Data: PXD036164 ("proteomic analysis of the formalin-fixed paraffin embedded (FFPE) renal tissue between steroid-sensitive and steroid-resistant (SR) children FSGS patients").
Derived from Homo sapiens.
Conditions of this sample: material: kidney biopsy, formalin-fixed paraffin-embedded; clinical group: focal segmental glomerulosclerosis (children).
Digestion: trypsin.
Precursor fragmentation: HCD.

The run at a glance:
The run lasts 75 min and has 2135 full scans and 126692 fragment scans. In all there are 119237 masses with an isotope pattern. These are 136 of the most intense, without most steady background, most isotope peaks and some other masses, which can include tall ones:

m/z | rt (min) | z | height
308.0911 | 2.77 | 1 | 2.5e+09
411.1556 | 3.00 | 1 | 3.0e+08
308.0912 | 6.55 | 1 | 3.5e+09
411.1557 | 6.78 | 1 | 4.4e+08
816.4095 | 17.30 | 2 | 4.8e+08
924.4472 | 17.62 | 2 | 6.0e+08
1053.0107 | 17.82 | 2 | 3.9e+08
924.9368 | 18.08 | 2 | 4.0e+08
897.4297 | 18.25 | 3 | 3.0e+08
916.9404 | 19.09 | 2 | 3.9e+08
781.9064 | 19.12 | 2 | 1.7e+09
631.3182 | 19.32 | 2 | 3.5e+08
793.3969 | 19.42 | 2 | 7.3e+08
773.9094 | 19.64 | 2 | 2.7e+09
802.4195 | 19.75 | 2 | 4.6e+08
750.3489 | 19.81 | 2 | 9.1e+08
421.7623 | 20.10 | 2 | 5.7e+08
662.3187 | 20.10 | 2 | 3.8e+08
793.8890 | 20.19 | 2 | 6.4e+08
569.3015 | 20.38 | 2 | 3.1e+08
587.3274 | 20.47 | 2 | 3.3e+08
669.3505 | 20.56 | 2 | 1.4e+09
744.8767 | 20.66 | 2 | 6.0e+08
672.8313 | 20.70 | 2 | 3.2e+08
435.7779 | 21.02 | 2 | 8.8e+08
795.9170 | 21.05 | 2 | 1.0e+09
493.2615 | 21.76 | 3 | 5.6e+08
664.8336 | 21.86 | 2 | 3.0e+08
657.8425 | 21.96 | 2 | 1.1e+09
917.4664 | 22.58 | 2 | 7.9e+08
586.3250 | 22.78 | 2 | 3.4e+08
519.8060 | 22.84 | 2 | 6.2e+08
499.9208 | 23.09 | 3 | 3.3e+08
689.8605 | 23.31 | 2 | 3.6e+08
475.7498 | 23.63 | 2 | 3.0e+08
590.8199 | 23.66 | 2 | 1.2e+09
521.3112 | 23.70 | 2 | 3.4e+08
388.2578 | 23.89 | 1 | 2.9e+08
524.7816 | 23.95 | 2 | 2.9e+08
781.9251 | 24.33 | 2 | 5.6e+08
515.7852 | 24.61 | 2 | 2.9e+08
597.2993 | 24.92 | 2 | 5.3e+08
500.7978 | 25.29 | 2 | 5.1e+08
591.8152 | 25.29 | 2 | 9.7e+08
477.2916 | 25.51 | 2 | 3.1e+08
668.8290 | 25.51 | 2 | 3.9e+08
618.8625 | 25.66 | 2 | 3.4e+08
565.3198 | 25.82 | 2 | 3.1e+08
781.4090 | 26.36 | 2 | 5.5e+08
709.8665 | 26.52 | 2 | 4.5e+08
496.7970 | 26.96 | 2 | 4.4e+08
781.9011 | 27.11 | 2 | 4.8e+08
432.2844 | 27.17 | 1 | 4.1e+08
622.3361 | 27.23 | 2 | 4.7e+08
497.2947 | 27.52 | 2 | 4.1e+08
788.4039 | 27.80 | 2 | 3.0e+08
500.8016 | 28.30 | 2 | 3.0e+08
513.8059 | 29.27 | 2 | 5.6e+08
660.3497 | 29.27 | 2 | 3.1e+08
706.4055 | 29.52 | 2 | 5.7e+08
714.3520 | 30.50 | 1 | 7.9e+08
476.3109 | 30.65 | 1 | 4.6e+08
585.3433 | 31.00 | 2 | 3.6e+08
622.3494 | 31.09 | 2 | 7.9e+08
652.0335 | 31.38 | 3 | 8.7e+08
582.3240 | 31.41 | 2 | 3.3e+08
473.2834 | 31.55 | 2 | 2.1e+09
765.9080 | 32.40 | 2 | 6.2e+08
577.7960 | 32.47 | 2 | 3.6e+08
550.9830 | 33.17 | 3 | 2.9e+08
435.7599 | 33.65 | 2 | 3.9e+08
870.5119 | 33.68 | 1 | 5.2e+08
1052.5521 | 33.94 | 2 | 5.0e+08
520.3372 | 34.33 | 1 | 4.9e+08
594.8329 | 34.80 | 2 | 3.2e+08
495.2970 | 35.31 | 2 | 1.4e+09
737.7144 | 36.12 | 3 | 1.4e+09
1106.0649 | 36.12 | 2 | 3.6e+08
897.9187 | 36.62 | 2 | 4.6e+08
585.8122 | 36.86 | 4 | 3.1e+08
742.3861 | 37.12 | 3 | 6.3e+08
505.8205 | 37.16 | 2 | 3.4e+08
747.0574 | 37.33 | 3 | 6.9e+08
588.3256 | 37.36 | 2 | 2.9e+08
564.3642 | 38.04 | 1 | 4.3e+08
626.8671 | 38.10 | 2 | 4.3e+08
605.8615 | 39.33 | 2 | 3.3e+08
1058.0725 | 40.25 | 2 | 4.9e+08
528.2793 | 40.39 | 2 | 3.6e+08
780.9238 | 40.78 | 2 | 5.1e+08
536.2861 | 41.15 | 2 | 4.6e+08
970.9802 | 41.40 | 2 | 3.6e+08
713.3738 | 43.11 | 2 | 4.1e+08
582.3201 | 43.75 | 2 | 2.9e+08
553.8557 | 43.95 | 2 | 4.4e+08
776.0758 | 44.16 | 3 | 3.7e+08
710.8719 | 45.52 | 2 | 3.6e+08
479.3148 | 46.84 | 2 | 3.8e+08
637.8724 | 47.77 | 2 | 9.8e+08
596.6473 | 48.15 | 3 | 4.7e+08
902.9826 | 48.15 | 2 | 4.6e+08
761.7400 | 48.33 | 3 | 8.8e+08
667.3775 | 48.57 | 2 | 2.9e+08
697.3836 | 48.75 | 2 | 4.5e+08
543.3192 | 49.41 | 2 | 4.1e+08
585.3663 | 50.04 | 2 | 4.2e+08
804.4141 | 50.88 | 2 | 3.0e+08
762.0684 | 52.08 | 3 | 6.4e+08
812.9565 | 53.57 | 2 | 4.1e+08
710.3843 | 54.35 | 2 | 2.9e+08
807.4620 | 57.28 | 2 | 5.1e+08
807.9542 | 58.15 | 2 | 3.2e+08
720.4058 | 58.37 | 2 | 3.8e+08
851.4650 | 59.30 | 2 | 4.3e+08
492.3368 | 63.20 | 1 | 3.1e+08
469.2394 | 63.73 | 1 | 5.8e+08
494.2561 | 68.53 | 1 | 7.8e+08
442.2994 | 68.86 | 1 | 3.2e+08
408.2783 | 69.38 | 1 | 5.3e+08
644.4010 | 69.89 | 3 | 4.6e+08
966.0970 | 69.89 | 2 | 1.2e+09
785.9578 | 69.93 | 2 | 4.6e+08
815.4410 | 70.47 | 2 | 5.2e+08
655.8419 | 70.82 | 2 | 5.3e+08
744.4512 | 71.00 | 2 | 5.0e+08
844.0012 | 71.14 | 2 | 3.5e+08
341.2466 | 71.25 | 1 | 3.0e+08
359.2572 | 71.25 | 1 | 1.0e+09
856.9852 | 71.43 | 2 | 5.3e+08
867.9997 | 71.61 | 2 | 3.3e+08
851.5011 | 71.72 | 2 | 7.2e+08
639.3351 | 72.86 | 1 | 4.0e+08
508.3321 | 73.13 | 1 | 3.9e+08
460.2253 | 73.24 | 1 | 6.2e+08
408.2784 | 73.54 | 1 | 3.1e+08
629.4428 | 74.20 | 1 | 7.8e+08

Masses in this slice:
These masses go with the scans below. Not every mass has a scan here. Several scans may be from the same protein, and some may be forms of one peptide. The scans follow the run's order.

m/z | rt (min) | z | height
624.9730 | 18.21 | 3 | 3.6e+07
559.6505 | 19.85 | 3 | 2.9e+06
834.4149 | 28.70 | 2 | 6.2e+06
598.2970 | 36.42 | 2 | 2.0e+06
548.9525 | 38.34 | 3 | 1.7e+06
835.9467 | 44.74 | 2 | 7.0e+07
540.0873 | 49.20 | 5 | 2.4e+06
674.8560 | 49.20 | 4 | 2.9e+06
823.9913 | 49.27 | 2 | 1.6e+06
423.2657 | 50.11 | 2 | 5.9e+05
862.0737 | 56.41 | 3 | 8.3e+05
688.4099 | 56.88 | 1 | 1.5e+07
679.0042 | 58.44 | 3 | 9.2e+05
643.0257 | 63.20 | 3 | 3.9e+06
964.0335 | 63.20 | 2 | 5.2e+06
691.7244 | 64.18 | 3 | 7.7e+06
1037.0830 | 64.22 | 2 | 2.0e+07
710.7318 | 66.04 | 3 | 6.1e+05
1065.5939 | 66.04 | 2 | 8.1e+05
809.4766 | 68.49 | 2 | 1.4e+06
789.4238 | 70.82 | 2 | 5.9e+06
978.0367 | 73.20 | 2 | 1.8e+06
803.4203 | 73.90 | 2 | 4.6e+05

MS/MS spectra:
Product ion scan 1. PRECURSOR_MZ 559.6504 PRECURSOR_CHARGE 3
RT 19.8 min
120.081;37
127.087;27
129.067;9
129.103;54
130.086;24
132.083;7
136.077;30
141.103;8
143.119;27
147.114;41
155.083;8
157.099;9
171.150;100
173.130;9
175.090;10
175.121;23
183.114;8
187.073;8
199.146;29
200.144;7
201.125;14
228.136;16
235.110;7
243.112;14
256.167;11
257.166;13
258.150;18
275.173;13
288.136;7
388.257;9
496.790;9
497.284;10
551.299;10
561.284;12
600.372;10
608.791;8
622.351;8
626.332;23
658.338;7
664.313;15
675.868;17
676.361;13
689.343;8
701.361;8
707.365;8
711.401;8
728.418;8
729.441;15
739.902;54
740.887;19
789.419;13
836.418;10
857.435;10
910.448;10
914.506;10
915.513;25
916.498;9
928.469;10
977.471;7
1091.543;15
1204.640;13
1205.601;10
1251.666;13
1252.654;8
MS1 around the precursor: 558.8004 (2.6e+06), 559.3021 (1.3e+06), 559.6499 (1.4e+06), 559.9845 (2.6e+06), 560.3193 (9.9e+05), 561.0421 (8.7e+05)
Fragment assignments: 129.103 y1-H2O, 130.086 y1-NH3, 136.077 immonium Y, 147.114 y1, 171.150 a2, 199.146 b2, 228.136 int VGA, 256.167 b3, 258.150 y2-NH3, 275.173 y2, 388.257 y3, 496.790 y8++, 622.351 y5, 626.332 y11++, 675.868 y12++, 711.401 y13++, 739.902 y14++, 1251.666 y11
Assignment: VVGAVGSDEK(+14.02)VAYLQK, 60%; alternatively VVGAVGSDE(+14.02)KVAYLQK, 20%; alternatively VVGAVGSD(+14.02)EKVAYLQK, 5%
Source protein: Prostaglandin reductase 1 (PTGR1, Q14914)

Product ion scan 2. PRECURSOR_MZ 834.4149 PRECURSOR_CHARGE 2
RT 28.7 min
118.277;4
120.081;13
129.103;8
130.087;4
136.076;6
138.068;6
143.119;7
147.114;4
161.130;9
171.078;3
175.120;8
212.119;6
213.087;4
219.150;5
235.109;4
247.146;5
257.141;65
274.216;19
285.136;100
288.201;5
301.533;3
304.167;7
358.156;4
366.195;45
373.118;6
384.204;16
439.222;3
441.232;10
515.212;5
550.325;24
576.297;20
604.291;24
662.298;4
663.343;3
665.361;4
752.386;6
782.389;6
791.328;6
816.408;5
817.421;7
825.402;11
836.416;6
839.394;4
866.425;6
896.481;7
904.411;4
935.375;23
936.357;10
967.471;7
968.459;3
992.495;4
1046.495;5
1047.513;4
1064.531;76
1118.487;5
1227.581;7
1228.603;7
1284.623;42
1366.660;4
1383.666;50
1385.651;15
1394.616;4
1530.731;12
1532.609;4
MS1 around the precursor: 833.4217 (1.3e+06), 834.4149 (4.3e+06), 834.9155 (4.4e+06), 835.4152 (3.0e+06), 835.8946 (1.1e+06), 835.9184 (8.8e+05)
Fragment assignments: none
Assignment: no peptide assigned

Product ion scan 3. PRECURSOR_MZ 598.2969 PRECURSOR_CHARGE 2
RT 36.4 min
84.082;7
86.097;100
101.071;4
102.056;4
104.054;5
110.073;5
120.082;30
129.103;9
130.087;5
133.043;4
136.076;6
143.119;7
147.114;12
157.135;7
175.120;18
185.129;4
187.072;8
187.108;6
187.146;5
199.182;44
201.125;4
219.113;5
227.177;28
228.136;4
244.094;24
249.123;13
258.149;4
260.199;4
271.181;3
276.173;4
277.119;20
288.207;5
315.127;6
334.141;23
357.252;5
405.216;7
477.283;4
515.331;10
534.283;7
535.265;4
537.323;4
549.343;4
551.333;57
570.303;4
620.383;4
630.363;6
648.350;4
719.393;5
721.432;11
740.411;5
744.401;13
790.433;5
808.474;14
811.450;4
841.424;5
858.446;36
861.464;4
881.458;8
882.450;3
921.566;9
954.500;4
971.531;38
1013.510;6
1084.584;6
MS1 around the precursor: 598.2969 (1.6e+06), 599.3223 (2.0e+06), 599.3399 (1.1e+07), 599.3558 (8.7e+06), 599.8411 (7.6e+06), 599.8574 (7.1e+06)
Fragment assignments: 84.082 immonium K-NH3, 86.097 immonium L/I, 120.082 immonium F, 129.103 y1-H2O, 130.087 y1-NH3, 133.043 immonium C(cam), 147.114 y1, 187.072 b2, 244.094 b3, 260.199 y2, 315.127 b4, 549.343 y5, 620.383 y6, 721.432 y7, 881.458 y8
Assignment: (+27.99)-SAGAC(+57.02)TAAAFLK, 70%
Source protein: Cytosol aminopeptidase (LAP3, P28838), if the peptide is right

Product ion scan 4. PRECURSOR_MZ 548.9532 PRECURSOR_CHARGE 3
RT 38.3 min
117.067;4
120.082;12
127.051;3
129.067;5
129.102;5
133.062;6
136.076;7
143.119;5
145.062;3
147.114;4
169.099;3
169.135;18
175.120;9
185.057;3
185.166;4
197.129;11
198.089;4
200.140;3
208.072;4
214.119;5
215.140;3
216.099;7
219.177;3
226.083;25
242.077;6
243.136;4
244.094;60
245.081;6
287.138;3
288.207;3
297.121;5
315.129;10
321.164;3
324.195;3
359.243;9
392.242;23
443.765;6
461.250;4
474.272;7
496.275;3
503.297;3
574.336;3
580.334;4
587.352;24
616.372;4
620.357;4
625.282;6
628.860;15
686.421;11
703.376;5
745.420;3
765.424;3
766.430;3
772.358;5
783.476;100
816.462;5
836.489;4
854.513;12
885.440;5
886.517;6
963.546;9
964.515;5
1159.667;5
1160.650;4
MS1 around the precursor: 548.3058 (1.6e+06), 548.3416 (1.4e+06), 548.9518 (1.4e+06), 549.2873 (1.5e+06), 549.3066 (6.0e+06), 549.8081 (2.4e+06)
Fragment assignments: none
Assignment: unknown

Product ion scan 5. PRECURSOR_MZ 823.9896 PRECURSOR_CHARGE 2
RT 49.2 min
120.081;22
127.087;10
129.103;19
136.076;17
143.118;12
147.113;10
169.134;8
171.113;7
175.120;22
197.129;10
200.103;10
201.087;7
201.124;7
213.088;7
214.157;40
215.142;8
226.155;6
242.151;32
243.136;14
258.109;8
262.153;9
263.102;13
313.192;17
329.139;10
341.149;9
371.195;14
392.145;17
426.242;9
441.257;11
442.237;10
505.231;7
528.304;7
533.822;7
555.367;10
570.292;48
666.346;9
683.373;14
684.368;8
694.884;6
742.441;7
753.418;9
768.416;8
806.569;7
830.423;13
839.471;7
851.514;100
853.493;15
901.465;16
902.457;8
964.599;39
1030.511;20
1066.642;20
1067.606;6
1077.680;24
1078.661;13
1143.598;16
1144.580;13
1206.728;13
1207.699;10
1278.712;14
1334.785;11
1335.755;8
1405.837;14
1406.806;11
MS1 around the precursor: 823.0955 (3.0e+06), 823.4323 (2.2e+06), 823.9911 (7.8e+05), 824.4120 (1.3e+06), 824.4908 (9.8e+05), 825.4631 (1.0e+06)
Fragment assignments: 143.118 int AV-CO, 171.113 int AV, 175.120 y1, 200.103 int AQ, 214.157 a2, 215.142 int EI-CO, 242.151 b2, 243.136 int EI, 258.109 int QE, 313.192 b3, 371.195 int QEI, 555.367 y5, 570.292 b5, 666.346 b6-NH3, 683.373 b6, 851.514 y8, 964.599 y9, 1077.680 y10, 1206.728 y11, 1334.785 y12, 1405.837 y13
Assignment: (+57.02)-ALAQEILPQAPIAVR, 70%
Source protein: Enoyl-CoA hydratase domain-containing protein 2, mitochondrial (ECHDC2, Q86YB7), if the peptide is right

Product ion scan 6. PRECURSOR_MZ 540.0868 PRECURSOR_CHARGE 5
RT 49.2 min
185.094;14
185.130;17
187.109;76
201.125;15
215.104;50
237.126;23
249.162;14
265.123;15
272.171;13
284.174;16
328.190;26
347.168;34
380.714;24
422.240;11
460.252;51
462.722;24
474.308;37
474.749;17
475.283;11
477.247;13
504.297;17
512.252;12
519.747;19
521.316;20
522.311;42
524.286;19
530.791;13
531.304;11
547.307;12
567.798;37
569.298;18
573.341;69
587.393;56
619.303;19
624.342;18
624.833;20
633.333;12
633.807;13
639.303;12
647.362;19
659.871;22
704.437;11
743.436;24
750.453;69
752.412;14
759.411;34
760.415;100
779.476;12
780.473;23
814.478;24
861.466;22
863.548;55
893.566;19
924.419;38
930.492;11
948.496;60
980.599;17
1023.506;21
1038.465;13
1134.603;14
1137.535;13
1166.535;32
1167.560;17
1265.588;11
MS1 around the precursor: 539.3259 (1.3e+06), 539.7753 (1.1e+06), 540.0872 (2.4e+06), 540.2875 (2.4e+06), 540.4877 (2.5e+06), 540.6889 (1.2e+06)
Fragment assignments: 284.174 y2, 328.190 int DVL, 380.714 y6++, 474.749 y8++, 477.247 int PEHL, 524.286 y9++, 567.798 y10++, 624.342 y11++, 659.871 y12++, 760.415 y6, 861.466 y7, 930.492 y8-H2O, 948.496 y8, 1134.603 y10, 1166.535 b12, 1265.588 b13
Assignment: GANPGFHEAIGDVLALSVSTPEHLHK, 90%
Source protein: Angiotensin-converting enzyme (ACE, P12821)

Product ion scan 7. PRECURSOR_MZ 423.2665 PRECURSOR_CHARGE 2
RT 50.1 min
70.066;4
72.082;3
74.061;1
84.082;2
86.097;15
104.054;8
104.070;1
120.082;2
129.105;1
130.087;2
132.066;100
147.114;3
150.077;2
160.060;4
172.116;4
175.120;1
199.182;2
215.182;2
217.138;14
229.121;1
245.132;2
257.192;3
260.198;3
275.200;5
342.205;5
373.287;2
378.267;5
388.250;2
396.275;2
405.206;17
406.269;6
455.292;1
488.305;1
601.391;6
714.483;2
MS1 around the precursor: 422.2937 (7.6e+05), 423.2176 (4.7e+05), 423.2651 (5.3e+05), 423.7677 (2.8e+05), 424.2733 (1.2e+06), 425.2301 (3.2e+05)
Fragment assignments: 84.082 immonium K-NH3, 86.097 immonium L/I, 104.054 immonium M, 129.105 y1-H2O, 130.087 y1-NH3, 147.114 y1, 217.138 a2, 245.132 b2, 260.198 y2, 342.205 int ILD, 373.287 y3, 455.292 int ILDL, 488.305 y4, 601.391 y5, 714.483 y6
Assignment: MILDLLK, 95%
Source protein: Programmed cell death protein 4 (PDCD4, Q53EL6) (or a close relative)

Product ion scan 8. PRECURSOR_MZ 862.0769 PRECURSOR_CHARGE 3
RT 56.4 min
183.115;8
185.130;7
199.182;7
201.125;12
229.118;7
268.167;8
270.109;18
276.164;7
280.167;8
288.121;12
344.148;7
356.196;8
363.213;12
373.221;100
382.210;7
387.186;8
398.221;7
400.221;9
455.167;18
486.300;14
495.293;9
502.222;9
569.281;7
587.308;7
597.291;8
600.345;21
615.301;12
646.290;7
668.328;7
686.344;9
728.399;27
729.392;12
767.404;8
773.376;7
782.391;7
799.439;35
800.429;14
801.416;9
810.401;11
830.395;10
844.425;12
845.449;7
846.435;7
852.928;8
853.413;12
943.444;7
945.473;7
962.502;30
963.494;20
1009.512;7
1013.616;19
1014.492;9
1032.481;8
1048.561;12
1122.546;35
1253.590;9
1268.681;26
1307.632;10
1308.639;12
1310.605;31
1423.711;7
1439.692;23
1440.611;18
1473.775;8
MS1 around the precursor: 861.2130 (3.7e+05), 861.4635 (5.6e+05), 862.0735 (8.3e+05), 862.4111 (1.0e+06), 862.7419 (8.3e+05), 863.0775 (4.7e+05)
Fragment assignments: 185.130 int IA, 201.125 int EV-CO, 229.118 int EV, 270.109 b3-H2O, 276.164 y2, 288.121 b3, 344.148 int EVD, 356.196 y3-NH3, 373.221 y3, 387.186 b4, 400.221 y7++, 486.300 y4, 502.222 b5, 587.308 a6, 597.291 b6-H2O, 600.345 y5, 615.301 b6, 668.328 b7-H2O, 686.344 b7, 728.399 y6, 773.376 b8, 799.439 y7, 830.395 b9, 945.473 y8-NH3, 962.502 y8, 1032.481 b11, 1122.546 y9, 1253.590 y10, 1310.605 y11
Assignment: GTEVDIASGMAIEGMC(+57.02)YAQNIPTR, 99%
Source protein: Enoyl-CoA hydratase domain-containing protein 2, mitochondrial (ECHDC2, Q86YB7)

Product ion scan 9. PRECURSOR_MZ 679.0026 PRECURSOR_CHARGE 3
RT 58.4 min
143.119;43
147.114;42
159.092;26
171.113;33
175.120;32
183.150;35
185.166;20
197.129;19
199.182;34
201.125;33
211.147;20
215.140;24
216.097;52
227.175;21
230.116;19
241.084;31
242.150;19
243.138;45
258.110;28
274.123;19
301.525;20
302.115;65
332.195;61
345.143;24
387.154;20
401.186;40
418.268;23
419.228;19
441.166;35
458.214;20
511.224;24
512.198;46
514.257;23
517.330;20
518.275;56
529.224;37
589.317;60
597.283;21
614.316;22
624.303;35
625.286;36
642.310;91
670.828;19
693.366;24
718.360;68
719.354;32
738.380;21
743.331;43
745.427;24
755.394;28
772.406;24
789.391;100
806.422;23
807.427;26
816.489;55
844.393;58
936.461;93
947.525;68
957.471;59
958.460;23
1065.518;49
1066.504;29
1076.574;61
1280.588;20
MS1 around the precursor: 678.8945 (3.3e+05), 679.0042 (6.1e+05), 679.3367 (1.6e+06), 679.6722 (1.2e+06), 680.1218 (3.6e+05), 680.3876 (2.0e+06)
Fragment assignments: 147.114 y1, 159.092 immonium W, 199.182 int LL-CO, 201.125 int LS, 216.097 int SQ, 227.175 int LL, 230.116 a2, 241.084 b2-NH3, 258.110 b2, 332.195 y3, 345.143 int SQE, 387.154 b3, 441.166 b4-NH3, 511.224 b5-H2O, 512.198 b5-NH3, 518.275 y4, 529.224 b5, 589.317 y5, 597.283 y10++, 614.316 a6, 624.303 b6-H2O, 625.286 b6-NH3, 642.310 b6, 718.360 y6, 738.380 b7-NH3, 755.394 b7, 789.391 y7, 936.461 y8, 1065.518 y9, 1280.588 y11
Assignment: QEEAALLSQEFAEAWGQK, 99%
Source protein: Angiotensin-converting enzyme (ACE, P12821)

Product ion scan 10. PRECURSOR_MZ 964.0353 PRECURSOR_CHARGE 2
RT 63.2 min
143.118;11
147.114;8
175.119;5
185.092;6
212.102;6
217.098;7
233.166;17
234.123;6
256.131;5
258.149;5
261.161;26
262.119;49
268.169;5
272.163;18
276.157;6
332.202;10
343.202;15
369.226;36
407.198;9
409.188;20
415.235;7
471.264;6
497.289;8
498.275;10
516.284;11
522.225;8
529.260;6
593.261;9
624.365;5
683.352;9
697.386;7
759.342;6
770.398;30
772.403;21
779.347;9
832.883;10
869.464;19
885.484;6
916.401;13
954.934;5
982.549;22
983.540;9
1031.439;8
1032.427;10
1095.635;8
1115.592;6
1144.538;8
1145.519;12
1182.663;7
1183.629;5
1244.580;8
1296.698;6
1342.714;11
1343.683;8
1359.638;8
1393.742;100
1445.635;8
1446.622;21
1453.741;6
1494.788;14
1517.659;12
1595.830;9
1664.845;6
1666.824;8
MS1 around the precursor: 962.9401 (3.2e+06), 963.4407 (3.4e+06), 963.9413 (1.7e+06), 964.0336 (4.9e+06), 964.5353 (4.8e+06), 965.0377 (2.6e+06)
Fragment assignments: 175.119 y1, 212.102 int PN, 233.166 a2, 261.161 b2, 332.202 b3, 369.226 y3, 415.235 b4-H2O, 497.289 y4, 516.284 b5-H2O, 683.352 y5, 697.386 y12++, 770.398 y6, 869.464 y7, 982.549 y8, 1095.635 y9, 1182.663 y10, 1296.698 y11, 1393.742 y12, 1494.788 y13, 1595.830 y14
Assignment: FLATTPNSLLVSWQPPR, 99%
Source protein: Fibronectin (FN1, P02751)
Likely co-fragmented peptide: FNFASDVLDHWADMEK (2+), giving 147.114 y1, 262.119 b2, 276.157 y2, 407.198 y3, 409.188 b3, 522.225 y4, 593.261 y5, 916.401 y7, 1445.635 y12

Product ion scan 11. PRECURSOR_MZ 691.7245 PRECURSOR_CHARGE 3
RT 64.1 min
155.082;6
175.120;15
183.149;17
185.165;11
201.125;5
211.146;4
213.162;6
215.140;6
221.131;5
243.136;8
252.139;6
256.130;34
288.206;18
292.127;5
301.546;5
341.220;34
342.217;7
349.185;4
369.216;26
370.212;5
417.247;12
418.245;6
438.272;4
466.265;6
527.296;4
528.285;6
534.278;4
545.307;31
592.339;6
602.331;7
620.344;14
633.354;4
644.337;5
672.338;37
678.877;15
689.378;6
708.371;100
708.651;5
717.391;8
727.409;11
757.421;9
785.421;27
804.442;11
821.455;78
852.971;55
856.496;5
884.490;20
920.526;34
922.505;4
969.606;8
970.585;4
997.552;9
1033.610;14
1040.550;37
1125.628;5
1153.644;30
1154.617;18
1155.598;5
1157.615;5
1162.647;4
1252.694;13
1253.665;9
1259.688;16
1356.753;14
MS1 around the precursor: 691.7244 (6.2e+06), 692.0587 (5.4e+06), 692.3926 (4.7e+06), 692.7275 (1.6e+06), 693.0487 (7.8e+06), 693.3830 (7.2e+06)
Fragment assignments: 155.082 int GP, 175.120 y1, 183.149 int PL-CO, 185.165 int IV-CO, 211.146 int PL, 213.162 int IV, 215.140 int EI-CO, 243.136 int EI, 256.130 b3, 288.206 y2, 341.220 a4, 349.185 int PPGP, 369.216 b4, 417.247 y3, 438.272 a5, 466.265 b5, 527.296 y4-H2O, 528.285 y4-NH3, 545.307 y4, 602.331 b7-H2O, 620.344 b7, 678.877 y11++, 708.371 y5, 717.391 b8, 727.409 y12++, 804.442 y14++, 821.455 y6, 852.971 y15++, 920.526 y7, 1033.610 y8, 1040.550 b11, 1125.628 a12, 1153.644 b12, 1162.647 y9, 1252.694 b13, 1259.688 y10, 1356.753 y11
Assignment: TGPLPPGPPPEIVIYQELR, 99%
Source protein: Prostaglandin reductase 1 (PTGR1, Q14914)

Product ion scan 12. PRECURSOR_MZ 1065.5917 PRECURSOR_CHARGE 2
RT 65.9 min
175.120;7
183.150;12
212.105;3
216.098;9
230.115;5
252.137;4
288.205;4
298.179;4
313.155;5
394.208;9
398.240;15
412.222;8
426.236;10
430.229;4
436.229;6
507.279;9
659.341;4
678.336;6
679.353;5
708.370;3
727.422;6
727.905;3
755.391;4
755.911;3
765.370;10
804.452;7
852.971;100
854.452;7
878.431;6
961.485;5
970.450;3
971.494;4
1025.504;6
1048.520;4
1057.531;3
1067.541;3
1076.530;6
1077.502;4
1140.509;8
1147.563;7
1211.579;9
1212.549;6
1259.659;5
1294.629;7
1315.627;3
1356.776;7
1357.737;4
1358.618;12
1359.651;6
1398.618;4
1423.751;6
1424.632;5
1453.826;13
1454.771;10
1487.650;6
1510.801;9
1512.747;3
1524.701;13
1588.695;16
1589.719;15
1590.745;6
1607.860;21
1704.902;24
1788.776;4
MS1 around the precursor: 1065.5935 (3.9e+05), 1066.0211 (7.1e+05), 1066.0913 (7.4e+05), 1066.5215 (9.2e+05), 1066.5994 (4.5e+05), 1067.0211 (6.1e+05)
Compared with scan 11, this peptide measures about 57.02 Da heavier. Recurring here: scan 11's y1, y2, y5, y11, y14++ and y15++. Moved by the same mass, divided by the ion's charge: that scan's b3 to 313.155, b4 to 426.236, y12++ to 755.911 (y13++ here).
Fragment assignments: 175.120 y1, 216.098 b2, 252.137 int PPG, 288.205 y2, 313.155 b3, 398.240 a4, 426.236 b4, 659.341 b7-H2O, 708.370 y5, 755.911 y13++, 804.452 y14++, 852.971 y15++, 1356.776 y11, 1453.826 y12, 1510.801 y13, 1607.860 y14, 1704.902 y15
Assignment: (+57.02)-TGPLPPGPPPEIVIYQELR, 70%
Source protein: Prostaglandin reductase 1 (PTGR1, Q14914), if the peptide is right

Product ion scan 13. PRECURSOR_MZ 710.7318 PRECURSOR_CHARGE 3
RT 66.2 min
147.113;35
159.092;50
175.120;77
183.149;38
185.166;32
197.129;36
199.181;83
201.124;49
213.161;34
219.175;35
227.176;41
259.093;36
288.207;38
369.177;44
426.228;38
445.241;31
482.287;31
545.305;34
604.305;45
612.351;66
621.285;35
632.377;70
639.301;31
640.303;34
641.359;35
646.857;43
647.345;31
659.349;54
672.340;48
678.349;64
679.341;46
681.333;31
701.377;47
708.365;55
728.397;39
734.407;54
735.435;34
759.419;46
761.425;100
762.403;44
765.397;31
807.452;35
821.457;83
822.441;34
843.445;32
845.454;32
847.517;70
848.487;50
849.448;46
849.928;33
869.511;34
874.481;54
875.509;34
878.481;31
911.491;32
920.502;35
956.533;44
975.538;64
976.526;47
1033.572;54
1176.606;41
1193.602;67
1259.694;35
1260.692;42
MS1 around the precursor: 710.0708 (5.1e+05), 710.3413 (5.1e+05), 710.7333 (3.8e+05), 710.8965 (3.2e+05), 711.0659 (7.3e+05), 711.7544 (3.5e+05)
Fragment assignments: 175.120 y1, 288.207 y2, 426.228 b4, 545.305 y4, 659.349 b7-H2O, 708.365 y5, 821.457 y6, 920.502 y7, 1259.694 y10, 1260.692 y10 isotope
Assignment: (+57.02)-TGPLPPGPPPEIVIYQELR, 40%
Source protein: Prostaglandin reductase 1 (PTGR1, Q14914), if the peptide is right

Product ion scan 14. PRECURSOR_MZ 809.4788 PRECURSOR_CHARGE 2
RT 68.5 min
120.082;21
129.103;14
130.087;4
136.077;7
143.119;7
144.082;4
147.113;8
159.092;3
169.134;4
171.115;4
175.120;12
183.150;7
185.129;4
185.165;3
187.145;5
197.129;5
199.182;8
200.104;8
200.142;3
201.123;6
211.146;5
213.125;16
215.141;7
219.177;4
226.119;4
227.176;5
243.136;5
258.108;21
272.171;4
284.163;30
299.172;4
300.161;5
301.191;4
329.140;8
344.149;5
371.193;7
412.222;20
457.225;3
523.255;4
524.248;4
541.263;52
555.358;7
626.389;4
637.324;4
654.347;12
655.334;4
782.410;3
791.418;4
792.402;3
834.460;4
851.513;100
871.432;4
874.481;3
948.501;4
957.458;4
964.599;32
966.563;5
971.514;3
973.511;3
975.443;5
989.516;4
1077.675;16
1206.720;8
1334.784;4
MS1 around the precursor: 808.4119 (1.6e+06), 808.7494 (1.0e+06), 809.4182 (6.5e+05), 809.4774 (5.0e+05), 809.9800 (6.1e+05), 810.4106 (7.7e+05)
Fragment assignments: 143.119 int AV-CO, 171.115 int AV, 175.120 y1, 183.150 int LP-CO, 185.129 a2, 199.182 int IL-CO, 200.104 int AQ, 211.146 int LP, 213.125 b2, 215.141 int EI-CO, 226.119 int PQ, 227.176 int IL, 243.136 int EI, 258.108 int QE, 284.163 b3, 371.193 int QEI, 412.222 b4, 523.255 b5-H2O, 541.263 b5, 555.358 y5, 637.324 b6-NH3, 654.347 b6, 851.513 y8, 964.599 y9, 1077.675 y10, 1206.720 y11, 1334.784 y12
Assignment: (+27.99)-ALAQEILPQAPIAVR, 90%
Source protein: Enoyl-CoA hydratase domain-containing protein 2, mitochondrial (ECHDC2, Q86YB7)

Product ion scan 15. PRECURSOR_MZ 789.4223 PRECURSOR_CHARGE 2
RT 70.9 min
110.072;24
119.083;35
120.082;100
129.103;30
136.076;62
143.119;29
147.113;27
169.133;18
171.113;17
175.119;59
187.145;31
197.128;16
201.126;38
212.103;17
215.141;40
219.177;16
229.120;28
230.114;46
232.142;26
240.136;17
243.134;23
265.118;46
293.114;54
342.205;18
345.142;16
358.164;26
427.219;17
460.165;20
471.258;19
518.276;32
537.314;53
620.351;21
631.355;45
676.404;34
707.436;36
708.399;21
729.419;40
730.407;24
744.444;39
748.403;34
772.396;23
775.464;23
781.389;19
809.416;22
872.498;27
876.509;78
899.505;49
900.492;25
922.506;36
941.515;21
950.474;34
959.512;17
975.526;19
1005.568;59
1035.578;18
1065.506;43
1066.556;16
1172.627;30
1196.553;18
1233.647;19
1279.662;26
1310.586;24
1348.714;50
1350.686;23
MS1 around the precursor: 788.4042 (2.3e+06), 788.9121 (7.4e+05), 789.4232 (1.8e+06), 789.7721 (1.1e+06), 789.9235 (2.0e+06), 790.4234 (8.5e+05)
Fragment assignments: 120.082 immonium F, 175.119 y1, 212.103 b2-H2O, 230.114 b2, 345.142 b3, 460.165 b4, 676.404 y5, 1005.568 y8, 1348.714 y11
Assignment: TQDDIETVLQLFR, 99%
Source protein: KN motif and ankyrin repeat domain-containing protein 2 (KANK2, Q63ZY3)

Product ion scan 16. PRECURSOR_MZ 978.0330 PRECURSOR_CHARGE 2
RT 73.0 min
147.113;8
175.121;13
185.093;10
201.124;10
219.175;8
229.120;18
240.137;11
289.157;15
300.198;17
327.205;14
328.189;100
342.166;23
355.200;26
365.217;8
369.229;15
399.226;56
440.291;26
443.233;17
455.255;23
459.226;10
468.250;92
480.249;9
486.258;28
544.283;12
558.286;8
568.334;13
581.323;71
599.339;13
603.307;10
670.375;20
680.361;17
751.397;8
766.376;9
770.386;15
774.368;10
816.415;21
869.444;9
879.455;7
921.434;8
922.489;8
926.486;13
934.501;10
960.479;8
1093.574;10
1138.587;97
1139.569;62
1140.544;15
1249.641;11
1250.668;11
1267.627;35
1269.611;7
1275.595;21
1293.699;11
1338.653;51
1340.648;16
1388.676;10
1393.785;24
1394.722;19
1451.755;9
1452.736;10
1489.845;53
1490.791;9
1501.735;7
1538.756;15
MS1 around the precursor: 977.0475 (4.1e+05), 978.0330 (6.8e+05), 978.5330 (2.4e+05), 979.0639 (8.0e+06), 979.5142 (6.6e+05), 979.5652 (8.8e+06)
Fragment assignments: 175.121 y1, 289.157 b2, 369.229 y3, 443.233 b4-H2O, 544.283 b5-H2O, 1393.785 y12
Assignment: (+27.99)-FLATTPNSLLVSWQPPR, 40%
Source protein: Fibronectin (FN1, P02751), if the peptide is right

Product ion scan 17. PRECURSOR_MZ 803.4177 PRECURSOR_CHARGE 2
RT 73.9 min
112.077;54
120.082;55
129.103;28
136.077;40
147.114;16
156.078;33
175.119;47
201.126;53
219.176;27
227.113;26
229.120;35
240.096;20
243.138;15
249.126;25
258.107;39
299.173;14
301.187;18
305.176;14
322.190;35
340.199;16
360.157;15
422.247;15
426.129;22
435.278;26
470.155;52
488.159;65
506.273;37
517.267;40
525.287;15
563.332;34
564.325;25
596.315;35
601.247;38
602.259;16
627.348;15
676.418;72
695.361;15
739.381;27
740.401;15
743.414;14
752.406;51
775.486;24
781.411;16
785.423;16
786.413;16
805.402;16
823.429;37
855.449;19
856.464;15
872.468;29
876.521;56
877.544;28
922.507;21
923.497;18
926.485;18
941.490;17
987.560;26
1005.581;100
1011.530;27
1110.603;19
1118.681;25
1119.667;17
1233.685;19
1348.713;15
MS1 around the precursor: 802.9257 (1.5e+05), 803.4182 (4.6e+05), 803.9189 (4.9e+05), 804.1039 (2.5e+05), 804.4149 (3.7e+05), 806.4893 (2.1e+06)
Relative to scan 15, this peptide measures about 27.99 Da heavier. The peaks in common include scan 15's y1, y5, y8 and y11. Moved by the same mass: scan 15's b2 to 258.107, b4 to 488.159.
Fragment assignments: 120.082 immonium F, 175.119 y1, 240.096 b2-H2O, 258.107 b2, 322.190 y2, 435.278 y3, 470.155 b4-H2O, 488.159 b4, 563.332 y4, 601.247 b5, 676.418 y5, 775.486 y6, 876.521 y7, 987.560 y8-H2O, 1005.581 y8, 1233.685 y10, 1348.713 y11
Assignment: (+27.99)-TQDDIETVLQLFR, 90%
Source protein: KN motif and ankyrin repeat domain-containing protein 2 (KANK2, Q63ZY3)

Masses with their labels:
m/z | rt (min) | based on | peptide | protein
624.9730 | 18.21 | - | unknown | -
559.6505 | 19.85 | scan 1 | VVGAVGSDEK(+14.02)VAYLQK (site uncertain) | PTGR1
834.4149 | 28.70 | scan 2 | unknown | -
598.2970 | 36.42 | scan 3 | (+27.99)-SAGAC(+57.02)TAAAFLK (uncertain) | LAP3, if the peptide is right
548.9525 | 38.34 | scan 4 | unknown | -
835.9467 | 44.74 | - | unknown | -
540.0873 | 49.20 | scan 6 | GANPGFHEAIGDVLALSVSTPEHLHK | ACE
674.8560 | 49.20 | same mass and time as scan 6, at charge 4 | GANPGFHEAIGDVLALSVSTPEHLHK | ACE
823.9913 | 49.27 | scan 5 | (+57.02)-ALAQEILPQAPIAVR (uncertain) | ECHDC2, if the peptide is right
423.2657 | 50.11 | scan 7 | MILDLLK | PDCD4 (or a close relative)
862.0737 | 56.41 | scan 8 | GTEVDIASGMAIEGMC(+57.02)YAQNIPTR | ECHDC2
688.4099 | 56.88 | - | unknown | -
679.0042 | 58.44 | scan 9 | QEEAALLSQEFAEAWGQK | ACE
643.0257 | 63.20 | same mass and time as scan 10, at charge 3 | FLATTPNSLLVSWQPPR | FN1
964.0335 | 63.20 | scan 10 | FLATTPNSLLVSWQPPR | FN1
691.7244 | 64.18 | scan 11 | TGPLPPGPPPEIVIYQELR | PTGR1
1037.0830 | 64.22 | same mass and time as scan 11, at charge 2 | TGPLPPGPPPEIVIYQELR | PTGR1
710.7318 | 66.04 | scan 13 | (+57.02)-TGPLPPGPPPEIVIYQELR (only a guess) | PTGR1, if the peptide is right
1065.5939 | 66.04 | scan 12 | (+57.02)-TGPLPPGPPPEIVIYQELR (uncertain) | PTGR1, if the peptide is right
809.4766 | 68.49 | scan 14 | (+27.99)-ALAQEILPQAPIAVR | ECHDC2
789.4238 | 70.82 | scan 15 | TQDDIETVLQLFR | KANK2
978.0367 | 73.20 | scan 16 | (+27.99)-FLATTPNSLLVSWQPPR (only a guess) | FN1, if the peptide is right
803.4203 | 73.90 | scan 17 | (+27.99)-TQDDIETVLQLFR | KANK2

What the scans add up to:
- Scans 1 and 11: 2 peptides of Prostaglandin reductase 1 (PTGR1, Q14914). These scans cover residues 169-184 and 248-266 of its 329 residues. Scans 12 and 13 may belong here too.
- Scans 6 and 9: 2 peptides of Angiotensin-converting enzyme (ACE, P12821). These scans cover residues 83-100 and 411-436 of its 1306 residues.
- Scans 8 and 14: 2 peptides of Enoyl-CoA hydratase domain-containing protein 2, mitochondrial (ECHDC2, Q86YB7). These scans cover residues 226-240 and 249-272 of its 292 residues. Scan 5 may belong here too.